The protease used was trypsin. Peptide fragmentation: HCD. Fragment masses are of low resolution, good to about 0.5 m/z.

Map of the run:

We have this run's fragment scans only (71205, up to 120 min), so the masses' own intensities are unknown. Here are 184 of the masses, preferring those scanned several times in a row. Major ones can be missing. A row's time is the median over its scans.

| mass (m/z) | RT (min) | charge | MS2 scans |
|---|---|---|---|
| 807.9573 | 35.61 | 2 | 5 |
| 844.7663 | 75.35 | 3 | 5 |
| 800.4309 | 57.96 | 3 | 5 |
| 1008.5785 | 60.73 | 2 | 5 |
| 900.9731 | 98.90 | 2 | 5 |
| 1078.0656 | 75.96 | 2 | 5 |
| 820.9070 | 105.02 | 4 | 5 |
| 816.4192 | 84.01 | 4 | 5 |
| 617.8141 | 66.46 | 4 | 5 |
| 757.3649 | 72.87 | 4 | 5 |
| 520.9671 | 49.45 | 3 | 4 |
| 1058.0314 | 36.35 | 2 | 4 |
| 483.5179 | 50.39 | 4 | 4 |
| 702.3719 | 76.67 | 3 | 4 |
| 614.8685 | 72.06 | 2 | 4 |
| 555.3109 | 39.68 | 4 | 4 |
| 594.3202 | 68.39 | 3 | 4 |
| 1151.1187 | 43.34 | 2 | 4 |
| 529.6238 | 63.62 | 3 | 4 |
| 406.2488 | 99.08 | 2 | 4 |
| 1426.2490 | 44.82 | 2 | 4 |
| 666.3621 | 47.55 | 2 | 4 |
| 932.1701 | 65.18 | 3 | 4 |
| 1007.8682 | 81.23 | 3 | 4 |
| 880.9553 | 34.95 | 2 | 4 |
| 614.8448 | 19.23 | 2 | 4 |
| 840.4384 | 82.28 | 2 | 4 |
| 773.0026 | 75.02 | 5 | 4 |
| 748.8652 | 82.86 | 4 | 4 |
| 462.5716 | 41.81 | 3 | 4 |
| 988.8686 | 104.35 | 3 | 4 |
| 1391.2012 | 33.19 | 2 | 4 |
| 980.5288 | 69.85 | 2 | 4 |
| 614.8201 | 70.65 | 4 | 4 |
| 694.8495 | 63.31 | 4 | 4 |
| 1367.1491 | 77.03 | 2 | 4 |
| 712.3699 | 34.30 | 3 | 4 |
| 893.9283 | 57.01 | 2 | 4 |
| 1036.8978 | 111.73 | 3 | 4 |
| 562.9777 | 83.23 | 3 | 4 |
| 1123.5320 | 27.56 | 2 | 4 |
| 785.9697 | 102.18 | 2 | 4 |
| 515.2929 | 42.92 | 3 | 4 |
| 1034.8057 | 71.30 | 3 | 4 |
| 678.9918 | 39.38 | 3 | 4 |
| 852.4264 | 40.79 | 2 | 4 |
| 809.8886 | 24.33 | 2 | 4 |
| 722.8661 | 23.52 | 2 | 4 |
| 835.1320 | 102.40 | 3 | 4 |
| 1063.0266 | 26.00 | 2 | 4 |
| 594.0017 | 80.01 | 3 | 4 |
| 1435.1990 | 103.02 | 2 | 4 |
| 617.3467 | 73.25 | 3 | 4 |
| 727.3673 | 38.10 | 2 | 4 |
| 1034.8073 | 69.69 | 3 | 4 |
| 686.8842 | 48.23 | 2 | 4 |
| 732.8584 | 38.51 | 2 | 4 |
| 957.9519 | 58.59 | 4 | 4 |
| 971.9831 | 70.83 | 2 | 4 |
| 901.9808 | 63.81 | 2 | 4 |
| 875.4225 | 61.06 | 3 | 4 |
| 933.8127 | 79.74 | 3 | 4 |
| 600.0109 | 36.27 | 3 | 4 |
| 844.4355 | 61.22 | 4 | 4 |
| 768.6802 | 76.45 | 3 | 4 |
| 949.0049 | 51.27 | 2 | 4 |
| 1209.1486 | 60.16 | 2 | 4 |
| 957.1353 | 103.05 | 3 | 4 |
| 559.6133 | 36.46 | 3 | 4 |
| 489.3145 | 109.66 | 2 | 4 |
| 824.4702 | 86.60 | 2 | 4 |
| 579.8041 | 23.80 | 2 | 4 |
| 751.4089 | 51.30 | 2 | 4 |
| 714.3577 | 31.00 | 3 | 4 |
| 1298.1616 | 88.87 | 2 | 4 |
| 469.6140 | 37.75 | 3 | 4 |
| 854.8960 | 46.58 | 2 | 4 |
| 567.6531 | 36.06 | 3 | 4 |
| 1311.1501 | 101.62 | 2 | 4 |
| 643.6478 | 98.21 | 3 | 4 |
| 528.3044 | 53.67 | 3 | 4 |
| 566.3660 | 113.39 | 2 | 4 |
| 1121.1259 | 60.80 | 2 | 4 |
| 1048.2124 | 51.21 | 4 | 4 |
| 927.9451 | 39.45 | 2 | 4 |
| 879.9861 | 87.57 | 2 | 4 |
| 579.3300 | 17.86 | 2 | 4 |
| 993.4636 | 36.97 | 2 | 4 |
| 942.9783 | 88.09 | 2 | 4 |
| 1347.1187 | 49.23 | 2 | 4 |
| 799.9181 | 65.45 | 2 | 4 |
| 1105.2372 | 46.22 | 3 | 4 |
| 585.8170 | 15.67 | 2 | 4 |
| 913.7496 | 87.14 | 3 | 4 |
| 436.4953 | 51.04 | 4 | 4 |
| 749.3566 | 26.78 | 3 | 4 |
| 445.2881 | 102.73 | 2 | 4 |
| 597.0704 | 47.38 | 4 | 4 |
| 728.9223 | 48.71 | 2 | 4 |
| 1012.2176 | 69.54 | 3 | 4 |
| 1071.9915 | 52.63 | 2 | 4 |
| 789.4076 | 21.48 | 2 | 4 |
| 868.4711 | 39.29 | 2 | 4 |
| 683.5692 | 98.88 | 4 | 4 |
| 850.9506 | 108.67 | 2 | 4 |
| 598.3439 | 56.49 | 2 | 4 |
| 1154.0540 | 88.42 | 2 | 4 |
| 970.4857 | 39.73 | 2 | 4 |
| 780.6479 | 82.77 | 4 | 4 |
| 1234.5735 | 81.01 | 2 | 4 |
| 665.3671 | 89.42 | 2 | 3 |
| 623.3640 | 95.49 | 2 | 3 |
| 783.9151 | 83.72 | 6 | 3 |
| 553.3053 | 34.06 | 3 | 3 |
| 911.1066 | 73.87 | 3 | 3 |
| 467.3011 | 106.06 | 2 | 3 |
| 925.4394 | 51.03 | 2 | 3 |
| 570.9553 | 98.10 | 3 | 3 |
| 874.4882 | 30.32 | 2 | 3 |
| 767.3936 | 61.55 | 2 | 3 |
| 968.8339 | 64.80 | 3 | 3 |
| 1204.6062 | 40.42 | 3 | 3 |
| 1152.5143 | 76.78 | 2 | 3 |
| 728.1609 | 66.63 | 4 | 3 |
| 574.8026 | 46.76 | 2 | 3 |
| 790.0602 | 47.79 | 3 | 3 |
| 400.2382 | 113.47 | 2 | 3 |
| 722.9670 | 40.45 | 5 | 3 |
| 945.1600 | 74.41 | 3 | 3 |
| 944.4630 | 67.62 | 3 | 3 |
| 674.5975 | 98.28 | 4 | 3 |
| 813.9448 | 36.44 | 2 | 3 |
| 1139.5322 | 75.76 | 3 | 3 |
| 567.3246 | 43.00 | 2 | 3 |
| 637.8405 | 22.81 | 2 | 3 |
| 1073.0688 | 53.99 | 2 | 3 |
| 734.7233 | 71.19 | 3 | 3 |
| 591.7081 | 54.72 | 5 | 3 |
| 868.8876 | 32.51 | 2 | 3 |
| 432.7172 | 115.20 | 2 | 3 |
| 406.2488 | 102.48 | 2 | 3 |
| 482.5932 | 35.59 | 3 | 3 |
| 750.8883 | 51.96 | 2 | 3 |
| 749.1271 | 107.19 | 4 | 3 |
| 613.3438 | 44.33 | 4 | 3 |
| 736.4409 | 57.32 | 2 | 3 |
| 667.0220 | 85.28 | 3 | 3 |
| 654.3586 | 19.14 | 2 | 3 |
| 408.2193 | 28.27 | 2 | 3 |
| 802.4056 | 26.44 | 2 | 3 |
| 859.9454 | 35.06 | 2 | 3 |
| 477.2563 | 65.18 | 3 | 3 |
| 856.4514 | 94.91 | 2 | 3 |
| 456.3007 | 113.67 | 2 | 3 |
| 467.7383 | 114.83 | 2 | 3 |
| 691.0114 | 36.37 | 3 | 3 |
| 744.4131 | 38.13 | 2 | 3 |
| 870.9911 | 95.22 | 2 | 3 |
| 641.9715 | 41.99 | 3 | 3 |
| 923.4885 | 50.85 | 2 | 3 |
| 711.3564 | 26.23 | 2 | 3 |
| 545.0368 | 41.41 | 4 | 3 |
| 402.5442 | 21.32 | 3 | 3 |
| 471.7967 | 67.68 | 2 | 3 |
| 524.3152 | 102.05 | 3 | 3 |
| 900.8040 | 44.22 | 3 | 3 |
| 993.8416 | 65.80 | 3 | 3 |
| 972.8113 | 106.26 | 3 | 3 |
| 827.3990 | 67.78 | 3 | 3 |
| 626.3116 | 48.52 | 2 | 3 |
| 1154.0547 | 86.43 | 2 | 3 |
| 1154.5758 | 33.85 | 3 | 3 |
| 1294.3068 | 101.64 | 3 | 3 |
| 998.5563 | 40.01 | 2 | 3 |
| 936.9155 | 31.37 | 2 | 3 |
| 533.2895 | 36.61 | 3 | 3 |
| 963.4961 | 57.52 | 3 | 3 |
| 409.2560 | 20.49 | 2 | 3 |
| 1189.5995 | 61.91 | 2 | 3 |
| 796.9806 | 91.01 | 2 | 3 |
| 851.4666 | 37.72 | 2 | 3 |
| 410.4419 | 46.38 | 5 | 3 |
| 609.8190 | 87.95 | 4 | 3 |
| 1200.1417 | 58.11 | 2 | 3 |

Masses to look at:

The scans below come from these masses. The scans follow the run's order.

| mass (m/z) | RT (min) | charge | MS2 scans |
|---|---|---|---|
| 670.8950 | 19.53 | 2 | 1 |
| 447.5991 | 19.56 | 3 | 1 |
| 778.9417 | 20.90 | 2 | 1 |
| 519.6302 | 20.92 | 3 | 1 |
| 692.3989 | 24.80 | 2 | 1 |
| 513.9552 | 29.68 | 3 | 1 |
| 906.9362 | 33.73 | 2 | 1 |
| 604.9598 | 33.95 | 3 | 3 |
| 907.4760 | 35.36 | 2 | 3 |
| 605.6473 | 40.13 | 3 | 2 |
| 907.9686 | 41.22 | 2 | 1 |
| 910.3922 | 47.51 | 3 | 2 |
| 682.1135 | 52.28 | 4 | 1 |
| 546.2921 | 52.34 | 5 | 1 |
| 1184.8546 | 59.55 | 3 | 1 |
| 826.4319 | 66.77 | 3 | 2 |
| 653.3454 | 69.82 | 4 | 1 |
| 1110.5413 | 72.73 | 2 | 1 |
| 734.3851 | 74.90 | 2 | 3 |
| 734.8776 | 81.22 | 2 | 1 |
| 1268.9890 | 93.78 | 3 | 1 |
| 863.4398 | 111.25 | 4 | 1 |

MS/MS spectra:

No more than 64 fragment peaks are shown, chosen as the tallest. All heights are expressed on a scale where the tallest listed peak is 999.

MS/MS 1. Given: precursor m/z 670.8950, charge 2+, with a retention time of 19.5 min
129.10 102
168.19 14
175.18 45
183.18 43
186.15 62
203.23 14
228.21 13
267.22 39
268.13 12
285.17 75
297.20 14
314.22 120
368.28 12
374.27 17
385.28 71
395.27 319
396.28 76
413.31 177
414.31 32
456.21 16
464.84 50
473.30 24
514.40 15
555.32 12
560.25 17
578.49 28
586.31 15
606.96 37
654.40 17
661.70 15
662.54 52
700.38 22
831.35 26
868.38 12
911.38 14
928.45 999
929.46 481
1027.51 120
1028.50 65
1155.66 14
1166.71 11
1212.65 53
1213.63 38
Fragment annotation:
175.18 y1 +R
473.30 y4 +VAQ
586.31 y5 +I
700.38 y6 +N
831.35 y7 +M
928.45 y8 +P
464.84 y8^2+
1027.51 y9 +V
578.49 y10^2+ +K
1212.65 y11 +G
606.96 y11^2+
186.15 b2 +KG
314.22 b3 +K
413.31 b4 +V
285.17 y2-H2O
297.20 b3-NH3
395.27 b4-H2O
385.28 a4
414.31 b4 iso1
929.46 y8 iso1
1028.50 y9 iso1
1213.63 y11 iso1
Best match: KGKVPMNIVAQR, 99%

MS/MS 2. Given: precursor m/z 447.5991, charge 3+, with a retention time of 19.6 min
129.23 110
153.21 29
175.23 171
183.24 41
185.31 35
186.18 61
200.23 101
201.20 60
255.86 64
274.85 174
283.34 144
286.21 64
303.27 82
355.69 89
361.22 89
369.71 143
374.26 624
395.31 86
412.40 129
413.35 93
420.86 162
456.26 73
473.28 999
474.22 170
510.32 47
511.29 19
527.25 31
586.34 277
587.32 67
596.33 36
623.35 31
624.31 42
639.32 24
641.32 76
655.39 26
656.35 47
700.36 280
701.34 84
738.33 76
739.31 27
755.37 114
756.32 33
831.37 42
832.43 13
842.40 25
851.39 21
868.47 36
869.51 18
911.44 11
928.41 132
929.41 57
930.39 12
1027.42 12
Same neutral mass as scan 1, at another charge and at about the same time. Recurring here: that scan's b2, y1, y4, y5, y6, y7, y8 and y9.
Fragment annotation:
175.23 y1 +R
303.27 y2 +Q
374.26 y3 +A
473.28 y4 +V
586.34 y5 +I
700.36 y6 +N
831.37 y7 +M
928.41 y8 +P
1027.42 y9 +V
186.18 b2 +KG
510.32 b5 +KVP
255.86 b5^2+
641.32 b6 +M
755.37 b7 +N
868.47 b8 +I
395.31 b4-H2O
623.35 b6-H2O
624.31 b6-NH3
474.22 y4 iso1
511.29 b5 iso1
587.32 y5 iso1
701.34 y6 iso1
756.32 b7 iso1
832.43 y7 iso1
869.51 b8 iso1
929.41 y8 iso1
Best match: KGKVPMNIVAQR, 99%

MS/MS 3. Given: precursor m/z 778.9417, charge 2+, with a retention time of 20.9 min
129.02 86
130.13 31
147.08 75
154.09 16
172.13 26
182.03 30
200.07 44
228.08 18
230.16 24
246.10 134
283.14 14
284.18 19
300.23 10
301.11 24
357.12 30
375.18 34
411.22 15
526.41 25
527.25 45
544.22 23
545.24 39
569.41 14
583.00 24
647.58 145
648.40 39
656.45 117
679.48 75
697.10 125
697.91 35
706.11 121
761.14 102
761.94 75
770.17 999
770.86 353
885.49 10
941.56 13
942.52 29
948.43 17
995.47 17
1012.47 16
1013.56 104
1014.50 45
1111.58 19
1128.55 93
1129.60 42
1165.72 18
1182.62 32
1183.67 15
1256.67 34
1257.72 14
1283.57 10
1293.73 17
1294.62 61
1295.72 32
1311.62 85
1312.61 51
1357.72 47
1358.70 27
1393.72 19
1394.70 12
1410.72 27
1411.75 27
Fragment annotation:
147.08 y1 +K
246.10 y2 +V
375.18 y3 +E
545.24 y5 +GL
942.52 y9
1013.56 y10 +A
1128.55 y11 +D
1256.67 y12 +K
1357.72 y13 +T
679.48 y13^2+
200.07 b2 +QA
301.11 b3 +T
544.22 b5 +KD
1012.47 b10
1182.62 b12 +GL
1311.62 b13 +E
656.45 b13^2+
129.02 y1-H2O
228.08 y2-H2O
357.12 y3-H2O
1411.75 y14-NH3
182.03 b2-H2O
411.22 b4-H2O
1294.62 b13-NH3
1393.72 b14-NH3
172.13 a2
706.11 b14^2+ or y14-H2O^2+
770.17 precursor-H2O^2+
770.86 precursor-NH3^2+
1014.50 y10 iso1
1129.60 y11 iso1
1183.67 b12 iso1
1257.72 y12 iso1
1295.72 b13-NH3 iso1
1312.61 b13 iso1
1358.70 y13 iso1
1394.70 b14-NH3 iso1
Best match: QATKDAGRIAGLEVK, 99%

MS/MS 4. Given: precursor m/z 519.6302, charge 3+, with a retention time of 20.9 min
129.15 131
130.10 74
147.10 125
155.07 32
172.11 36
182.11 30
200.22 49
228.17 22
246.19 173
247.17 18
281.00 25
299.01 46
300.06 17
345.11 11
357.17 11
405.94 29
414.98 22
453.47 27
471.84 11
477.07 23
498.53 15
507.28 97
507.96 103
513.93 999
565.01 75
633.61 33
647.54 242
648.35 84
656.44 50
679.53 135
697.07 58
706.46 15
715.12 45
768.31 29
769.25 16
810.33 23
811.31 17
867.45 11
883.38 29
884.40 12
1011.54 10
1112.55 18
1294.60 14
The same neutral mass as scan 3, at another charge and at about the same time. The peaks in common include that scan's b2, b13^2+, y1, y2 and y13^2+.
Fragment annotation:
147.10 y1 +K
246.19 y2 +V
565.01 y11^2+
679.53 y13^2+ +TK
453.47 y13^3+
715.12 y14^2+ +A
477.07 y14^3+
200.22 b2 +QA
414.98 b8^2+
656.44 b13^2+
129.15 y1-H2O
228.17 y2-H2O
182.11 b2-H2O
810.33 b8-H2O
405.94 b8-H2O^2+
647.54 b13-H2O^2+
697.07 b14-H2O^2+
172.11 a2
513.93 precursor-H2O^3+
Best match: QATKDAGRIAGLEVK, 99%

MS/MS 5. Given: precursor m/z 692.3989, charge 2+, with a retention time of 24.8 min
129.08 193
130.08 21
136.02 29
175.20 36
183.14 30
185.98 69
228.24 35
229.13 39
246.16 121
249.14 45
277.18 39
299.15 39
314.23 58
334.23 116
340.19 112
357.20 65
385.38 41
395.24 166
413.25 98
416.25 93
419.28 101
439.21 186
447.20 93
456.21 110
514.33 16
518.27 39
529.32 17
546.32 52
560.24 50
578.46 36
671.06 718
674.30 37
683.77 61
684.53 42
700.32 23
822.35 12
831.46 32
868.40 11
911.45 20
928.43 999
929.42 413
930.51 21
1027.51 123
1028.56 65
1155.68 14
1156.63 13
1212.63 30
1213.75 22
Against scan 2, this peptide measures about 43.01 Da heavier. The peaks in common include scan 2's y1, y6, y7, y8 and y9. Shifted by that mass: that scan's b2 to 229.13.
Fragment annotation:
175.20 y1 +R
700.32 y6
831.46 y7 +M
416.25 y7^2+
928.43 y8 +P
1027.51 y9 +V
1155.68 y10 +K
578.46 y10^2+
1212.63 y11 +G
229.13 b2 +K[Carbamyl]G
357.20 b3 +K
456.21 b4 +V
340.19 b3-NH3
439.21 b4-NH3
447.20 b8-H2O^2+
929.42 y8 iso1
1028.56 y9 iso1
1213.75 y11 iso1
Best match: K[Carbamyl]GKVPMNIVAQR, 80% or KGK[Carbamyl]VPMNIVAQR, 5%

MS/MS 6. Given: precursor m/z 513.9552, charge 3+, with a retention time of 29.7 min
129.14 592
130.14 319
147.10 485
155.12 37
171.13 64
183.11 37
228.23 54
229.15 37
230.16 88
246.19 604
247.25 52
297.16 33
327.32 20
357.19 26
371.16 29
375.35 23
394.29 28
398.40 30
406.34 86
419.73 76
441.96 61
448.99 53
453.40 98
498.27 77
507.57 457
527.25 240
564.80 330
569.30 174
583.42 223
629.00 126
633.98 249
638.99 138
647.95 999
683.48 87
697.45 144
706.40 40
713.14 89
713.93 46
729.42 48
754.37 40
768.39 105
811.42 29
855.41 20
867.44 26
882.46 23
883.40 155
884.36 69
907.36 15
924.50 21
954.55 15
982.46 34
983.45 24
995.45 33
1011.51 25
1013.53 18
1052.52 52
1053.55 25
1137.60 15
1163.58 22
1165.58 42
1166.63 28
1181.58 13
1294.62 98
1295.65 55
Against scan 4, the neutral mass is about 17.02 Da lighter. Shared peaks include scan 4's y1, y2, y11^2+ and y13^3+. Shifted by that mass, divided by the ion's charge: scan 4's b2 to 183.11, b8^2+ to 406.34, b13^2+ to 647.95.
Fragment annotation:
147.10 y1 +K
246.19 y2 +V
375.35 y3 +E
729.42 y7
1013.53 y10 +AGR
507.57 y10^2+
564.80 y11^2+ +D
629.00 y12^2+ +K
419.73 y12^3+
453.40 y13^3+ +T
183.11 b2 +[Gln->pyro-Glu]-QA
811.42 b8
406.34 b8^2+
924.50 b9 +I
995.45 b10 +A
1052.52 b11 +G
1165.58 b12 +L
583.42 b12^2+
1294.62 b13 +E
647.95 b13^2+
697.45 b14^2+ +V
129.14 y1-H2O
228.23 y2-H2O
357.19 y3-H2O
394.29 b4-H2O
638.99 b13-H2O^2+
155.12 a2
1053.55 b11 iso1
1166.63 b12 iso1
1295.65 b13 iso1
Best match: [Gln->pyro-Glu]-QATKDAGRIAGLEVK, 99%

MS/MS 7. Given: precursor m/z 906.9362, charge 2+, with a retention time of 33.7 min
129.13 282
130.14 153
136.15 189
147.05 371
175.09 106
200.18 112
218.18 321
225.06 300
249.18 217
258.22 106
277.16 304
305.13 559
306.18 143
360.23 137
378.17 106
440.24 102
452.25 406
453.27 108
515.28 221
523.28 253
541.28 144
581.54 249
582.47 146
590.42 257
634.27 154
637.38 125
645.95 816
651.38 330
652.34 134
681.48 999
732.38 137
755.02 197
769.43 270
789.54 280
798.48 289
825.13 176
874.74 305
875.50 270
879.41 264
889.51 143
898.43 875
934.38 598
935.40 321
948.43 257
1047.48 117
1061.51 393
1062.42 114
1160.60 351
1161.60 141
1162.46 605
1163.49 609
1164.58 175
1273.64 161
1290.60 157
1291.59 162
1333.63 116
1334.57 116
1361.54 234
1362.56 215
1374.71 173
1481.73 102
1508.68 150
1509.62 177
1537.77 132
Fragment annotation:
147.05 y1 +K
218.18 y2 +A
305.13 y3 +S
452.25 y4 +F
523.28 y5 +A
651.38 y6 +Q
879.41 y8 +LD
440.24 y8^2+
225.06 b2 +SH
934.38 b7
1047.48 b8 +L
1162.46 b9 +D
1290.60 b10 +Q
645.95 b10^2+
1361.54 b11 +A
681.48 b11^2+
1508.68 b12 +F
755.02 b12^2+
798.48 b13^2+ +S
129.13 y1-H2O
200.18 y2-H2O
634.27 y6-NH3
360.23 a3
1333.63 a11
136.15 imm. Y
453.27 y4 iso1
652.34 y6 iso1
935.40 b7 iso1
1362.56 b11 iso1
Best match: SHYRQFDLDQAFSAK, 99%

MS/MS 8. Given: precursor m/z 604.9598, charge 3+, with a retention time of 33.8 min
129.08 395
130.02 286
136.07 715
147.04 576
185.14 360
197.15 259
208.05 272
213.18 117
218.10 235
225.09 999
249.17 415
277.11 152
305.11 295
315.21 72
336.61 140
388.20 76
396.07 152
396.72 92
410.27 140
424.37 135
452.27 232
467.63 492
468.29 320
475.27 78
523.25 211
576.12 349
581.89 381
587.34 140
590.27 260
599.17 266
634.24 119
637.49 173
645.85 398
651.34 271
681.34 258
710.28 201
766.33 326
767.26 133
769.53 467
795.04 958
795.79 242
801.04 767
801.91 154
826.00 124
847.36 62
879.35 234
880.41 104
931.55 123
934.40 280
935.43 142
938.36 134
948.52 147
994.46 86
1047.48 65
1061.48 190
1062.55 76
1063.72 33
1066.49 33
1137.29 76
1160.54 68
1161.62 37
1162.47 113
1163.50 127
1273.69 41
Same neutral mass as scan 7, in a different charge state and at about the same time. Shared peaks include that scan's b11^2+, y1, y2, y3, y4, y5, y6 and y8.
Fragment annotation:
147.04 y1 +K
218.10 y2 +A
305.11 y3 +S
452.27 y4 +F
523.25 y5 +A
651.34 y6 +Q
766.33 y7 +D
879.35 y8 +L
994.46 y9 +D
795.04 y13^2+
576.12 y14^3+ +H
225.09 b2 +SH
388.20 b3 +Y
336.61 b5^2+ +RQ
410.27 b6^2+ +F
934.40 b7 +D
467.63 b7^2+
1047.48 b8 +L
1162.47 b9 +D
581.89 b9^2+
645.85 b10^2+ +Q
681.34 b11^2+ +A
129.08 y1-H2O
634.24 y6-NH3
1273.69 b10-NH3
197.15 a2
599.17 precursor-H2O^3+
136.07 imm. Y
767.26 y7 iso1
880.41 y8 iso1
935.43 b7 iso1
Best match: SHYRQFDLDQAFSAK, 99%

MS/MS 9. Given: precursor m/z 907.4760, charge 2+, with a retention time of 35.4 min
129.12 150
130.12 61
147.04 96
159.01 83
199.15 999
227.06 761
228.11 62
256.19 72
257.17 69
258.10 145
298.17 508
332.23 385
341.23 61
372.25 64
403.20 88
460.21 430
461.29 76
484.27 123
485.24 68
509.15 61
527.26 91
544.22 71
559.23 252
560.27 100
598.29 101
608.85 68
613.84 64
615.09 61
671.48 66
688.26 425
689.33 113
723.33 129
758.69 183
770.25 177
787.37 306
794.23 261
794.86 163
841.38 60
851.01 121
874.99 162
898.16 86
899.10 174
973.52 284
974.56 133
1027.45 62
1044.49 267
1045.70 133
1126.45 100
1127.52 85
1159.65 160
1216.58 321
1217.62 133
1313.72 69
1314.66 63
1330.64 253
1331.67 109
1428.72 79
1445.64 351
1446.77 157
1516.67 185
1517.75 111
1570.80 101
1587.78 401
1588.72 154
Fragment annotation:
147.04 y1 +K
332.23 y3 +GQ
460.21 y4 +K
559.23 y5 +V
688.26 y6 +E
787.37 y7 +V
973.52 y8 +W
1044.49 y9 +A
1159.65 y10 +D
1216.58 y11 +G
608.85 y11^2+
1330.64 y12 +N
1445.64 y13 +D
723.33 y13^2+
1516.67 y14 +A
758.69 y14^2+
1587.78 y15 +A
794.23 y15^2+
851.01 y16^2+ +I
227.06 b2 +II
298.17 b3 +A
484.27 b5 +AD
598.29 b6 +N
770.25 b8 +GD
841.38 b9 +A
1126.45 b11 +WV
129.12 y1-H2O
258.10 y2-NH3
1313.72 y12-NH3
1428.72 y13-NH3
199.15 a2
341.23 a4
159.01 imm. W
461.29 y4 iso1
560.27 y5 iso1
689.33 y6 iso1
974.56 y8 iso1
1127.52 b11 iso1
1217.62 y11 iso1
1314.66 y12-NH3 iso1
1331.67 y12 iso1
1446.77 y13 iso1
1517.75 y14 iso1
1588.72 y15 iso1
Best match: IIAADNGDAWVEVKGQK, 99%

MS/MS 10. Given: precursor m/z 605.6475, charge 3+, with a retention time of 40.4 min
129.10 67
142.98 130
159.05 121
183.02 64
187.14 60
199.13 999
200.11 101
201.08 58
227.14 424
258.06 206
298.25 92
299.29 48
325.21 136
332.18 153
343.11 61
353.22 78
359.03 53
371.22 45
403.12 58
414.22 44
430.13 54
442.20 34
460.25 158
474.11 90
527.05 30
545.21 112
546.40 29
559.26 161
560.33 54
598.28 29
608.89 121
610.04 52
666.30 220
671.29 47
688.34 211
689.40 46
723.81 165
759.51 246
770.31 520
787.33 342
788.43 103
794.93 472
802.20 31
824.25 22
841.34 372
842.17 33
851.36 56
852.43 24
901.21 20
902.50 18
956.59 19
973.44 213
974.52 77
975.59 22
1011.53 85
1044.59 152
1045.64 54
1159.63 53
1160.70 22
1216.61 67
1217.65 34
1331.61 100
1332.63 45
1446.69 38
Compared with scan 9, the neutral mass is about 0.98 Da heavier. Recurring here: that scan's y7, y8, y9, y10, y11, y11^2+, y13^2+ and y16^2+.
Fragment annotation:
332.18 y3 +GQK
460.25 y4 +K
559.26 y5 +V
688.34 y6 +E
787.33 y7 +V
973.44 y8 +W
325.21 y8^3+
1044.59 y9 +A
1159.63 y10 +D
1216.61 y11 +G
608.89 y11^2+
1331.61 y12 +N[Deamidated]
666.30 y12^2+
1446.69 y13 +D
723.81 y13^2+
759.51 y14^2+ +A
794.93 y15^2+ +A
851.36 y16^2+ +I
227.14 b2 +II
298.25 b3 +A
129.10 y1-H2O
258.06 y2-NH3
442.20 y4-H2O
671.29 y6-NH3
824.25 b9-H2O
199.13 a2
159.05 imm. W
560.33 y5 iso1
689.40 y6 iso1
788.43 y7 iso1
974.52 y8 iso1
1045.64 y9 iso1
1160.70 y10 iso1
1217.65 y11 iso1
1332.63 y12 iso1
Best match: IIAADN[Deamidated]GDAWVEVKGQK, 99%

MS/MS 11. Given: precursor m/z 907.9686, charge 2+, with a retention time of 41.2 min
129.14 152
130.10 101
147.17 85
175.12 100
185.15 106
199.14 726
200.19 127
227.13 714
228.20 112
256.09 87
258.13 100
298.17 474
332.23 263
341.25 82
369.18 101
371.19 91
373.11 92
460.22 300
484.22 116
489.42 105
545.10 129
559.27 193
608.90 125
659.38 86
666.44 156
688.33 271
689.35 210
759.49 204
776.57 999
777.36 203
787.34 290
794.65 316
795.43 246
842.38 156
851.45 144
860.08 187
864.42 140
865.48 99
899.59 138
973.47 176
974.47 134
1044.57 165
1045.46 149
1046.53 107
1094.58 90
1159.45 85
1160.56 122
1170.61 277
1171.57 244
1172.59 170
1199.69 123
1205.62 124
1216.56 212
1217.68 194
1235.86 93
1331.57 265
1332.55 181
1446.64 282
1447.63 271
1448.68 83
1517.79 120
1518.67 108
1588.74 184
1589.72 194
The same neutral mass as scan 10, at another charge. Recurring here: that scan's y11, y11^2+, y12, y12^2+, y13, y14^2+, y15^2+ and y16^2+.
Fragment annotation:
147.17 y1 +K
332.23 y3 +GQ
460.22 y4 +K
559.27 y5 +V
688.33 y6 +E
787.34 y7 +V
973.47 y8 +W
1044.57 y9 +A
1159.45 y10 +D
1216.56 y11 +G
608.90 y11^2+
1331.57 y12 +N[Deamidated]
666.44 y12^2+
1446.64 y13 +D
1517.79 y14 +A
759.49 y14^2+
1588.74 y15 +A
794.65 y15^2+
851.45 y16^2+ +I
227.13 b2 +II
298.17 b3 +A
369.18 b4 +A
484.22 b5 +D
842.38 b9
258.13 y2-NH3
199.14 a2
341.25 a4
974.47 y8 iso1
1217.68 y11 iso1
1332.55 y12 iso1
1447.63 y13 iso1
1518.67 y14 iso1
1589.72 y15 iso1
Best match: IIAADN[Deamidated]GDAWVEVKGQK, 98%

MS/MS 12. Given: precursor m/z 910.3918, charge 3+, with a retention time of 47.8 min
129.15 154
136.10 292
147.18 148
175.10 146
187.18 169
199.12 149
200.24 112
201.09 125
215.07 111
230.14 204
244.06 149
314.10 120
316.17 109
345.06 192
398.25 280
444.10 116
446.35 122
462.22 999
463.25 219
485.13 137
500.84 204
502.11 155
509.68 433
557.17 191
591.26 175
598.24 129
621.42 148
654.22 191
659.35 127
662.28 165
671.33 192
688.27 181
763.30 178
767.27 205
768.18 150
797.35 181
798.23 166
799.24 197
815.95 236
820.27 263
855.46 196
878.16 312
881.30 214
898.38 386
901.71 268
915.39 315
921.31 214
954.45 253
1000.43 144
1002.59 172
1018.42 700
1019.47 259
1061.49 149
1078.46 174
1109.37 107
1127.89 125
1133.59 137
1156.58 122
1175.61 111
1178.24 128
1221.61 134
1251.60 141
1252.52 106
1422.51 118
Fragment annotation:
147.18 y1 +K
462.22 y4 +PAM[Oxidation]
591.26 y5 +E
662.28 y6 +A
763.30 y7 +T
820.27 y8 +G
921.31 y9 +T
1018.42 y10 +P
509.68 y10^2+
1133.59 y11 +D
502.11 b5
688.27 b6 +W
915.39 b8 +QV
1078.46 b9 +Y
444.10 y4-H2O
1000.43 y10-H2O
485.13 b5-NH3
898.38 b8-NH3
654.22 y13^2+ or b11^2+
799.24 b7-NH3 or b14^2+
1422.51 y14 or b12
136.10 imm. Y
463.25 y4 iso1
1019.47 y10 iso1
Best match: TGDNNWQVYTQDSSDPTGTAEPAM[Oxidation]K, 99%

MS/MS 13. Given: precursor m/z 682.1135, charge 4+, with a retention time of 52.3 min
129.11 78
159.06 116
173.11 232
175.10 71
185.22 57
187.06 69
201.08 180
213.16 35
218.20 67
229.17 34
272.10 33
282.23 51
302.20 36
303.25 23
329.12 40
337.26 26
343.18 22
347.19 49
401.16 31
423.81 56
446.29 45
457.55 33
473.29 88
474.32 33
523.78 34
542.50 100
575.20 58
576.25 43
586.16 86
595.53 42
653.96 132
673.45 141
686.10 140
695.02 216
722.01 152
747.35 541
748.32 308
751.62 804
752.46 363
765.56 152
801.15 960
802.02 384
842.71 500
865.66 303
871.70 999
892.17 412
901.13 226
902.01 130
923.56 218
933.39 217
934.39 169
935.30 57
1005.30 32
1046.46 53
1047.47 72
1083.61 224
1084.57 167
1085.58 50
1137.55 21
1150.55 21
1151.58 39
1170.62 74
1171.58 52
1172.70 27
Fragment annotation:
175.10 y1 +R
473.29 y4 +AVK
673.45 y6 +SI
337.26 y6^2+
1083.61 y10
1170.62 y11 +S
892.17 y16^2+
871.70 y24^3+
201.08 b2 +IS
173.11 a2
542.50 y10^2+ or b15-H2O^3+
842.71 y15^2+ or y23^3+
474.32 y4 iso1
1084.57 y10 iso1
Best match: ISN[Deamidated]GEGVERVFQTHSPVVDSIAVKR, 50% or ISNGEGVER[Deamidated]VFQTHSPVVDSIAVKR, 30%

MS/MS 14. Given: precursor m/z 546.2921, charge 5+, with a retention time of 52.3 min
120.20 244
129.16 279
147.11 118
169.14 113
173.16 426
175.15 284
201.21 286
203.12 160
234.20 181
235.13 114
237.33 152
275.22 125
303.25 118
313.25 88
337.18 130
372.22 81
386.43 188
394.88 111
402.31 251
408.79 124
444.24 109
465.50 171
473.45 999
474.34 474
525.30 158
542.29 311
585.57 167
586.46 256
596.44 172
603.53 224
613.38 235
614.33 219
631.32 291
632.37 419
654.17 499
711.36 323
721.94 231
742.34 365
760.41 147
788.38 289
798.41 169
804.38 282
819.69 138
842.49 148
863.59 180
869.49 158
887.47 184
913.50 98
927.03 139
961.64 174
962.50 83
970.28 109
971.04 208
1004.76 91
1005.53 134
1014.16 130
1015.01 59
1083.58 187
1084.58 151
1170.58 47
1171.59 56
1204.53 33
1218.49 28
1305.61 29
Fragment annotation:
175.15 y1 +R
303.25 y2 +K
402.31 y3 +V
473.45 y4 +A
237.33 y4^2+
586.46 y5 +I
788.38 y7 +DS
394.88 y7^2+
887.47 y8 +V
1083.58 y10 +PV
1170.58 y11 +S
654.17 y12^2+ +H
970.28 y17^2+
742.34 y20^3+ +GVE
804.38 y22^3+ +GE
201.21 b2 +IS
869.49 y8-H2O
1171.59 b11-H2O
173.16 a2
842.49 y15^2+ or y23^3+
120.20 imm. F
1084.58 y10 iso1
Best match: ISN[Deamidated]GEGVERVFQTHSPVVDSIAVKR as its M+2 isotope, 75% or ISNGEGVERVFQ[Deamidated]THSPVVDSIAVKR as its M+2 isotope, 10%

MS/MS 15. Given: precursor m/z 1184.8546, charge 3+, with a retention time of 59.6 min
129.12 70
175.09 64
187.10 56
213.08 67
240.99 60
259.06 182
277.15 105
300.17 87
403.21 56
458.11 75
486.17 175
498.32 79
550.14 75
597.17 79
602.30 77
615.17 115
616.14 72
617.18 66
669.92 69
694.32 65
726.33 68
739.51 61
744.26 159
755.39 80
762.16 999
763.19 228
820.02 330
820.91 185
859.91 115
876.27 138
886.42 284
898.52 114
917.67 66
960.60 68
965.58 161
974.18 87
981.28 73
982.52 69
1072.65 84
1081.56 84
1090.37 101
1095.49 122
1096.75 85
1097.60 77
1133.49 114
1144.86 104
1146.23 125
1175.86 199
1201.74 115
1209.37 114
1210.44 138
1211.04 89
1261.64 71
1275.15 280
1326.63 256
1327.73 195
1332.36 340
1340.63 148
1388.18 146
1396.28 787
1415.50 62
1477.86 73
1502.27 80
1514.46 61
Fragment annotation:
277.15 y2 +EE
550.14 y5 +SGE
762.16 y7 +PD
1133.49 y10 +ENQ
498.32 b4
755.39 b7 +GEA
886.42 b8 +M
1096.75 b10 +PI
1340.63 b12 +EN[Deamidated]
1477.86 b13 +H
739.51 b13^2+
859.91 b15^2+ +LQ
1095.49 b19^2+
1146.23 b20^2+ +T
1210.44 b21^2+ +E
1275.15 b22^2+ +E
1332.36 b23^2+ +N
1396.28 b24^2+ +Q
1502.27 b26^2+ +PD
259.06 y2-H2O
744.26 y7-H2O
1201.74 b21-H2O^2+
763.19 y7 iso1
Best match: LIRDGEAMPIEN[Deamidated]HLQLNDETEENQPDSGEEE, 90%

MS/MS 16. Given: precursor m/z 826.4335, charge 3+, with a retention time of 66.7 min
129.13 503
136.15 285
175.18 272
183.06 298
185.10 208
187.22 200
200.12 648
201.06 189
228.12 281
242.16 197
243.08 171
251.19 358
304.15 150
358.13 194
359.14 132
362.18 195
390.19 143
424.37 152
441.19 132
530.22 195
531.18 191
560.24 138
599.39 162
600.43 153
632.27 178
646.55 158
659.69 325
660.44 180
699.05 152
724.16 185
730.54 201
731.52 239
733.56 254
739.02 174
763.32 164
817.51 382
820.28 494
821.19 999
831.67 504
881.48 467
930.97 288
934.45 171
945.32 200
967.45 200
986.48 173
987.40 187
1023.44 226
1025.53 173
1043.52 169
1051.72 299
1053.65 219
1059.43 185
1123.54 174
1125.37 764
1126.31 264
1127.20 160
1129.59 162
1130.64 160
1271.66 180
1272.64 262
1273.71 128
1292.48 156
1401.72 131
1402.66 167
Fragment annotation:
175.18 y1 +R
304.15 y2 +E
530.22 y4 +PE
730.54 y6 +TV
987.40 y8 +KE
1129.59 y10 +AA
739.02 y13^2+ +ALY
831.67 y15^2+ +GQ
930.97 y17^2+ +VV
1023.44 y19^2+ +GQ
1051.72 y20^2+ +G
1125.37 y21^2+ +F
228.12 b2 +QV
358.13 b3-NH3
599.39 b6-H2O
200.12 a2
820.28 precursor-H2O^3+
136.15 imm. Y
Best match: QVFGGQVVGQALYAAKETVPEER as its M+1 isotope, 90% or QVFGGQVVGQ[Deamidated]ALYAAKETVPEER, 10%

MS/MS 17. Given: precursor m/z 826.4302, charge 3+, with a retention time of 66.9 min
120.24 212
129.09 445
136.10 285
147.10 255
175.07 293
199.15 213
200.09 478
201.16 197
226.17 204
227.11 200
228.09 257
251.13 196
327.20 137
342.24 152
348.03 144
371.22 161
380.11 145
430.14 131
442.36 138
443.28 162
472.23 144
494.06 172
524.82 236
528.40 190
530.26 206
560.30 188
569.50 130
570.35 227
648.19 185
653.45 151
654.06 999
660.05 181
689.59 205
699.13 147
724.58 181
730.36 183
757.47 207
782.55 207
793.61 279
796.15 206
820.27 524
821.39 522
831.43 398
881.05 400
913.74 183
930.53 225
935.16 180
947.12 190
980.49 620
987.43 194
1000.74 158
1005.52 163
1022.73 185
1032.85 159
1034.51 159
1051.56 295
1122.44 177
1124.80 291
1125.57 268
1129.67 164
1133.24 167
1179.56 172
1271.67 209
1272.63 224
Fragment annotation:
175.07 y1 +R
530.26 y4 +PEE
730.36 y6 +TV
987.43 y8 +KE
1129.67 y10 +AA
831.43 y15^2+
881.05 y16^2+ +V
930.53 y17^2+ +V
1051.56 y20^2+ +GGQ
228.09 b2 +QV
1022.73 b20^2+
472.23 b5-NH3
200.09 a2
820.27 precursor-H2O^3+
120.24 imm. F
136.10 imm. Y
Best match: QVFGGQVVGQALYAAKETVPEER as its M+1 isotope, 90%

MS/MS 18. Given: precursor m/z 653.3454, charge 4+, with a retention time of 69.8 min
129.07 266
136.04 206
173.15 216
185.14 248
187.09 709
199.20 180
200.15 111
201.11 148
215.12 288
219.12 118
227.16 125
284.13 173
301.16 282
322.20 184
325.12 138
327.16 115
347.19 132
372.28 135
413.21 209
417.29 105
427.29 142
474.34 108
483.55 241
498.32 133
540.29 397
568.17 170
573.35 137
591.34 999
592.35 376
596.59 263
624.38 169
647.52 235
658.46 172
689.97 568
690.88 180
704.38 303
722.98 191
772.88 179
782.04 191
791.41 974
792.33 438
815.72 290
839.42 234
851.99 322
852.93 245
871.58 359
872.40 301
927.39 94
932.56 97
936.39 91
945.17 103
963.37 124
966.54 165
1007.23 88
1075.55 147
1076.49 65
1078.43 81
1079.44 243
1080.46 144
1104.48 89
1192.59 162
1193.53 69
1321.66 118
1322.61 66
Fragment annotation:
347.19 y3 +SLK
591.34 y5 +PF
704.38 y6 +L
791.41 y7 +S
301.16 b2 +YH
427.29 b7^2+
966.54 b8 +L
1079.44 b9 +L
540.29 b9^2+
1192.59 b10 +I
1321.66 b11 +E
689.97 b12^2+ +G
782.04 b14^2+ +PS
129.07 y1-H2O
573.35 y5-H2O
772.88 b14-H2O^2+
851.99 b16-H2O^2+
136.04 imm. Y
592.35 y5 iso1
792.33 y7 iso1
1080.46 b9 iso1
1193.53 b10 iso1
1322.61 b11 iso1
Best match: YHAEQSHLLIEGPSGTVSLPFSLK, 99%

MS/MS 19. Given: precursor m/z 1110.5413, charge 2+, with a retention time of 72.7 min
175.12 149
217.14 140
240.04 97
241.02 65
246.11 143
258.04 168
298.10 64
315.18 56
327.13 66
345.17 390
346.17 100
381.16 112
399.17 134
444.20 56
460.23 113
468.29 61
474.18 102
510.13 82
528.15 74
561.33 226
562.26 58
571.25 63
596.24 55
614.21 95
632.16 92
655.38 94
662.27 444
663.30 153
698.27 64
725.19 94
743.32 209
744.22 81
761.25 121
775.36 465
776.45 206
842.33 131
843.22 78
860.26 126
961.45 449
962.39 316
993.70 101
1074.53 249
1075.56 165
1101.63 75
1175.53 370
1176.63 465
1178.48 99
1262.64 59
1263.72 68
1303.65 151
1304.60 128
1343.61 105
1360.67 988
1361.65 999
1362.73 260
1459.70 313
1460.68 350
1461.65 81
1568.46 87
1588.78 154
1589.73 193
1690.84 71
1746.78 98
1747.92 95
Fragment annotation:
175.12 y1 +R
246.11 y2 +A
345.17 y3 +V
460.23 y4 +D
561.33 y5 +T
662.27 y6 +T
775.36 y7 +L
961.45 y8 +W
1074.53 y9 +L
1175.53 y10 +T
1303.65 y11 +Q
1360.67 y12 +G
1459.70 y13 +V
1588.78 y14 +E
1746.78 y16 +GT
217.14 b2 +SE
474.18 b4 +QE
632.16 b6 +GT
761.25 b7 +E
860.26 b8 +V
1343.61 y12-NH3
993.70 y18-H2O^2+
614.21 b6-H2O
743.32 b7-H2O
842.33 b8-H2O
1101.63 precursor-H2O^2+
562.26 y5 iso1
663.30 y6 iso1
776.45 y7 iso1
962.39 y8 iso1
1075.56 y9 iso1
1304.60 y11 iso1
1361.65 y12 iso1
1460.68 y13 iso1
1747.92 y16 iso1
Best match: SEQEGTEVGQTLWLTTDVAR, 99%

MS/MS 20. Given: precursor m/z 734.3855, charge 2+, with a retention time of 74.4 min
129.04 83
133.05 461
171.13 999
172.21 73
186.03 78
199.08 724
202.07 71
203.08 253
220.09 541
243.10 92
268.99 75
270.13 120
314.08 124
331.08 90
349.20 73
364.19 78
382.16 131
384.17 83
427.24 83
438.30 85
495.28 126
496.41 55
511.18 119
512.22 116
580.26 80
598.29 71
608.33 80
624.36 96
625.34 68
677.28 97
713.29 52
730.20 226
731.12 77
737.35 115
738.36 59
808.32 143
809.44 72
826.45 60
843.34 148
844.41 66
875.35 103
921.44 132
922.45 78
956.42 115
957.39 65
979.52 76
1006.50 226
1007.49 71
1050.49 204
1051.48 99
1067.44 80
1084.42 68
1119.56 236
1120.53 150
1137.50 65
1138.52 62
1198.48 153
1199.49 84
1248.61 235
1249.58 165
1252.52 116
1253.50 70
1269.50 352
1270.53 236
Fragment annotation:
133.05 y1 +N
220.09 y2 +S
349.20 y3 +E
730.20 y6 +HML
843.34 y7 +I
956.42 y8 +I
1084.42 y9 +Q
1198.48 y10 +N
1269.50 y11 +A
199.08 b2 +VV
270.13 b3 +A
384.17 b4 +N
512.22 b5 +Q
625.34 b6 +I
738.36 b7 +I
875.35 b8 +H
438.30 b8^2+
1006.50 b9 +M
1119.56 b10 +L
1248.61 b11 +E
202.07 y2-H2O
203.08 y2-NH3
331.08 y3-H2O
713.29 y6-NH3
826.45 y7-NH3
1067.44 y9-NH3
1252.52 y11-NH3
495.28 b5-NH3
608.33 b6-NH3
171.13 a2
496.41 b5-NH3 iso1
731.12 y6 iso1
844.41 y7 iso1
957.39 y8 iso1
1007.49 b9 iso1
1120.53 b10 iso1
1199.49 y10 iso1
1249.58 b11 iso1
1253.50 y11-NH3 iso1
1270.53 y11 iso1
Best match: VVANQIIHMLESN, 99%

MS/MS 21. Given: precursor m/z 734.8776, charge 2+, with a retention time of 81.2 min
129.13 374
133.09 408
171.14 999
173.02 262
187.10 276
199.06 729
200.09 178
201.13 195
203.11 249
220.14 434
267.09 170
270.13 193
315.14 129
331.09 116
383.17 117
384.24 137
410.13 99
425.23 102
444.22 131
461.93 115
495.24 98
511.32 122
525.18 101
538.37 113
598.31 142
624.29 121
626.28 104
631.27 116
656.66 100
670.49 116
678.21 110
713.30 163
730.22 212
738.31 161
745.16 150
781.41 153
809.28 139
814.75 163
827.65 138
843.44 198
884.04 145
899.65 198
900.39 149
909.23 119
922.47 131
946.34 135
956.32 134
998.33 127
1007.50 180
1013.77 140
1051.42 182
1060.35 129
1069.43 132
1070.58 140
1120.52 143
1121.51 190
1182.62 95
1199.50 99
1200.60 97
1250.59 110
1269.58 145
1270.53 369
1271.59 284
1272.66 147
Against scan 20, the neutral mass is about 0.98 Da heavier. Shared peaks include scan 20's b2, b3, b4, y1, y2, y6, y7 and y8.
Fragment annotation:
133.09 y1 +N
220.14 y2 +S
730.22 y6
843.44 y7 +I
956.32 y8 +I
1199.50 y10 +NQ[Deamidated]
1270.53 y11 +A
199.06 b2 +VV
270.13 b3 +A
384.24 b4 +N
626.28 b6 +Q[Deamidated]I
1007.50 b9 +IHM
1120.52 b10 +L
331.09 y3-H2O
444.22 y4-H2O
713.30 y6-NH3
495.24 b5-H2O
171.14 a2
598.31 a6
1271.59 y11 iso1
Best match: VVANQ[Deamidated]IIHMLESN, 70% or VVAN[Deamidated]QIIHMLESN, 25%

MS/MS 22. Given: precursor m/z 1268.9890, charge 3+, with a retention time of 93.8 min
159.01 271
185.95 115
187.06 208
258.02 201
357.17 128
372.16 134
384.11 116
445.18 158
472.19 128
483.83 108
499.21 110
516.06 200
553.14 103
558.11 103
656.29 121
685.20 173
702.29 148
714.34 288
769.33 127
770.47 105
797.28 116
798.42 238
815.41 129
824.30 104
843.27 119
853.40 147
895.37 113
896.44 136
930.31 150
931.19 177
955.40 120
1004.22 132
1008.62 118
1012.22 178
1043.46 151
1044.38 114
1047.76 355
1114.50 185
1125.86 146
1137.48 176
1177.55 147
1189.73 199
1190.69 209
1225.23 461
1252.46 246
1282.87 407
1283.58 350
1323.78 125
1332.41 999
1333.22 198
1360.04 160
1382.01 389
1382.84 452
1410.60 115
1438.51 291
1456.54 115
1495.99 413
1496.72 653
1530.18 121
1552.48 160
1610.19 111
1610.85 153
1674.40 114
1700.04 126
Fragment annotation:
714.34 y6
1114.50 y10
1456.54 y13 +VKD
1012.22 y18^2+
1047.76 y19^2+ +A
1189.73 y22^2+ +NAV
1225.23 y23^2+ +A
1282.87 y24^2+ +D
1332.41 y25^2+ +V
1382.01 y26^2+ +V
1438.51 y27^2+ +L
1495.99 y28^2+ +D
1552.48 y29^2+ +I
1610.19 y30^2+ +D
187.06 b2 +SV
258.02 b3 +A
372.16 b4 +N
702.29 b7 +SQD
815.41 b8 +I
930.31 b9 +D
1043.46 b10 +L
357.17 y3-NH3
685.20 b7-NH3
797.28 b8-H2O
1410.60 b14-NH3
159.01 a2
1044.38 b10 iso1
Best match: SVANSQDIDLVVDANAVAYNSSDVKDITADVLKQVK, 90%

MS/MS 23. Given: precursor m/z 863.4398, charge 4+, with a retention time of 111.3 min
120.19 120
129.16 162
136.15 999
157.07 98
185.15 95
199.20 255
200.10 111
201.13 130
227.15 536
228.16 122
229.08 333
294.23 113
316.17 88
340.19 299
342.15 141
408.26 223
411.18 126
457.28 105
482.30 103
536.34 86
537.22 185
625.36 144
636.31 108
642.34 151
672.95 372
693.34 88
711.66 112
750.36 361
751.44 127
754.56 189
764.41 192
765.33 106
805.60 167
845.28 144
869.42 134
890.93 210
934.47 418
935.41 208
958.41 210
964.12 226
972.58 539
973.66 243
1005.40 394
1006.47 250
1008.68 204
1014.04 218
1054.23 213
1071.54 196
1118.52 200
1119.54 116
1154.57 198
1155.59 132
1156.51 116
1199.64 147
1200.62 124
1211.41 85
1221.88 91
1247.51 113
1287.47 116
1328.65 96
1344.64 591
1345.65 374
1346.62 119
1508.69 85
Fragment annotation:
294.23 y2 +FK
408.26 y3 +N
537.22 y4 +E
636.31 y5 +V
750.36 y6 +N
934.47 y8 +AL
1005.40 y9 +A
1118.52 y10 +L
1247.51 y11 +E
1344.64 y12 +P
672.95 y12^2+
754.56 y13^2+ +Y
229.08 b2 +NN
342.15 b3 +L
457.28 b4 +D
642.34 b6 +NA
1508.69 b13
805.60 b14^2+ +T
890.93 b16^2+ +GN
972.58 b17^2+ +Y
1054.23 b18^2+ +Y
129.16 y1-H2O
201.13 a2
120.19 imm. F
136.15 imm. Y
751.44 y6 iso1
935.41 y8 iso1
1006.47 y9 iso1
1119.54 y10 iso1
1345.65 y12 iso1
Best match: NNLDNAVEQLRQITGNYYPELAALNVENFK, 99%

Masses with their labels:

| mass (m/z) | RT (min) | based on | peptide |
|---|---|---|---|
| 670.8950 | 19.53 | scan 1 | KGKVPMNIVAQR |
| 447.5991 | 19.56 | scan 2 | KGKVPMNIVAQR |
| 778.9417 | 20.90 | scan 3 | QATKDAGRIAGLEVK |
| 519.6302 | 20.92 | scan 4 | QATKDAGRIAGLEVK |
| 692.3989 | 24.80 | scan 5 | K[Carbamyl]GKVPMNIVAQR (site uncertain) |
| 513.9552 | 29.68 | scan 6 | [Gln->pyro-Glu]-QATKDAGRIAGLEVK |
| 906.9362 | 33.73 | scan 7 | SHYRQFDLDQAFSAK |
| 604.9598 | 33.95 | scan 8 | SHYRQFDLDQAFSAK |
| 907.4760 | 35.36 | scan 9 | IIAADNGDAWVEVKGQK |
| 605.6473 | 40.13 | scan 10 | IIAADN[Deamidated]GDAWVEVKGQK |
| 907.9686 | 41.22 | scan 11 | IIAADN[Deamidated]GDAWVEVKGQK |
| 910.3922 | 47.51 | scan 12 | TGDNNWQVYTQDSSDPTGTAEPAM[Oxidation]K |
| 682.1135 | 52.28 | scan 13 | ISN[Deamidated]GEGVERVFQTHSPVVDSIAVKR (uncertain) |
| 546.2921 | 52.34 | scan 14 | ISN[Deamidated]GEGVERVFQTHSPVVDSIAVKR as its M+2 isotope (uncertain) |
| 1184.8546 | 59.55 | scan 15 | LIRDGEAMPIEN[Deamidated]HLQLNDETEENQPDSGEEE |
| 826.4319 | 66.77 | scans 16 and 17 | QVFGGQVVGQALYAAKETVPEER as its M+1 isotope |
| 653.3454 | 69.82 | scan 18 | YHAEQSHLLIEGPSGTVSLPFSLK |
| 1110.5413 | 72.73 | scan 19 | SEQEGTEVGQTLWLTTDVAR |
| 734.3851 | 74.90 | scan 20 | VVANQIIHMLESN |
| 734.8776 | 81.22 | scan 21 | VVANQ[Deamidated]IIHMLESN (site uncertain) |
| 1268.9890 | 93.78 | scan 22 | SVANSQDIDLVVDANAVAYNSSDVKDITADVLKQVK |
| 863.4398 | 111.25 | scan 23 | NNLDNAVEQLRQITGNYYPELAALNVENFK |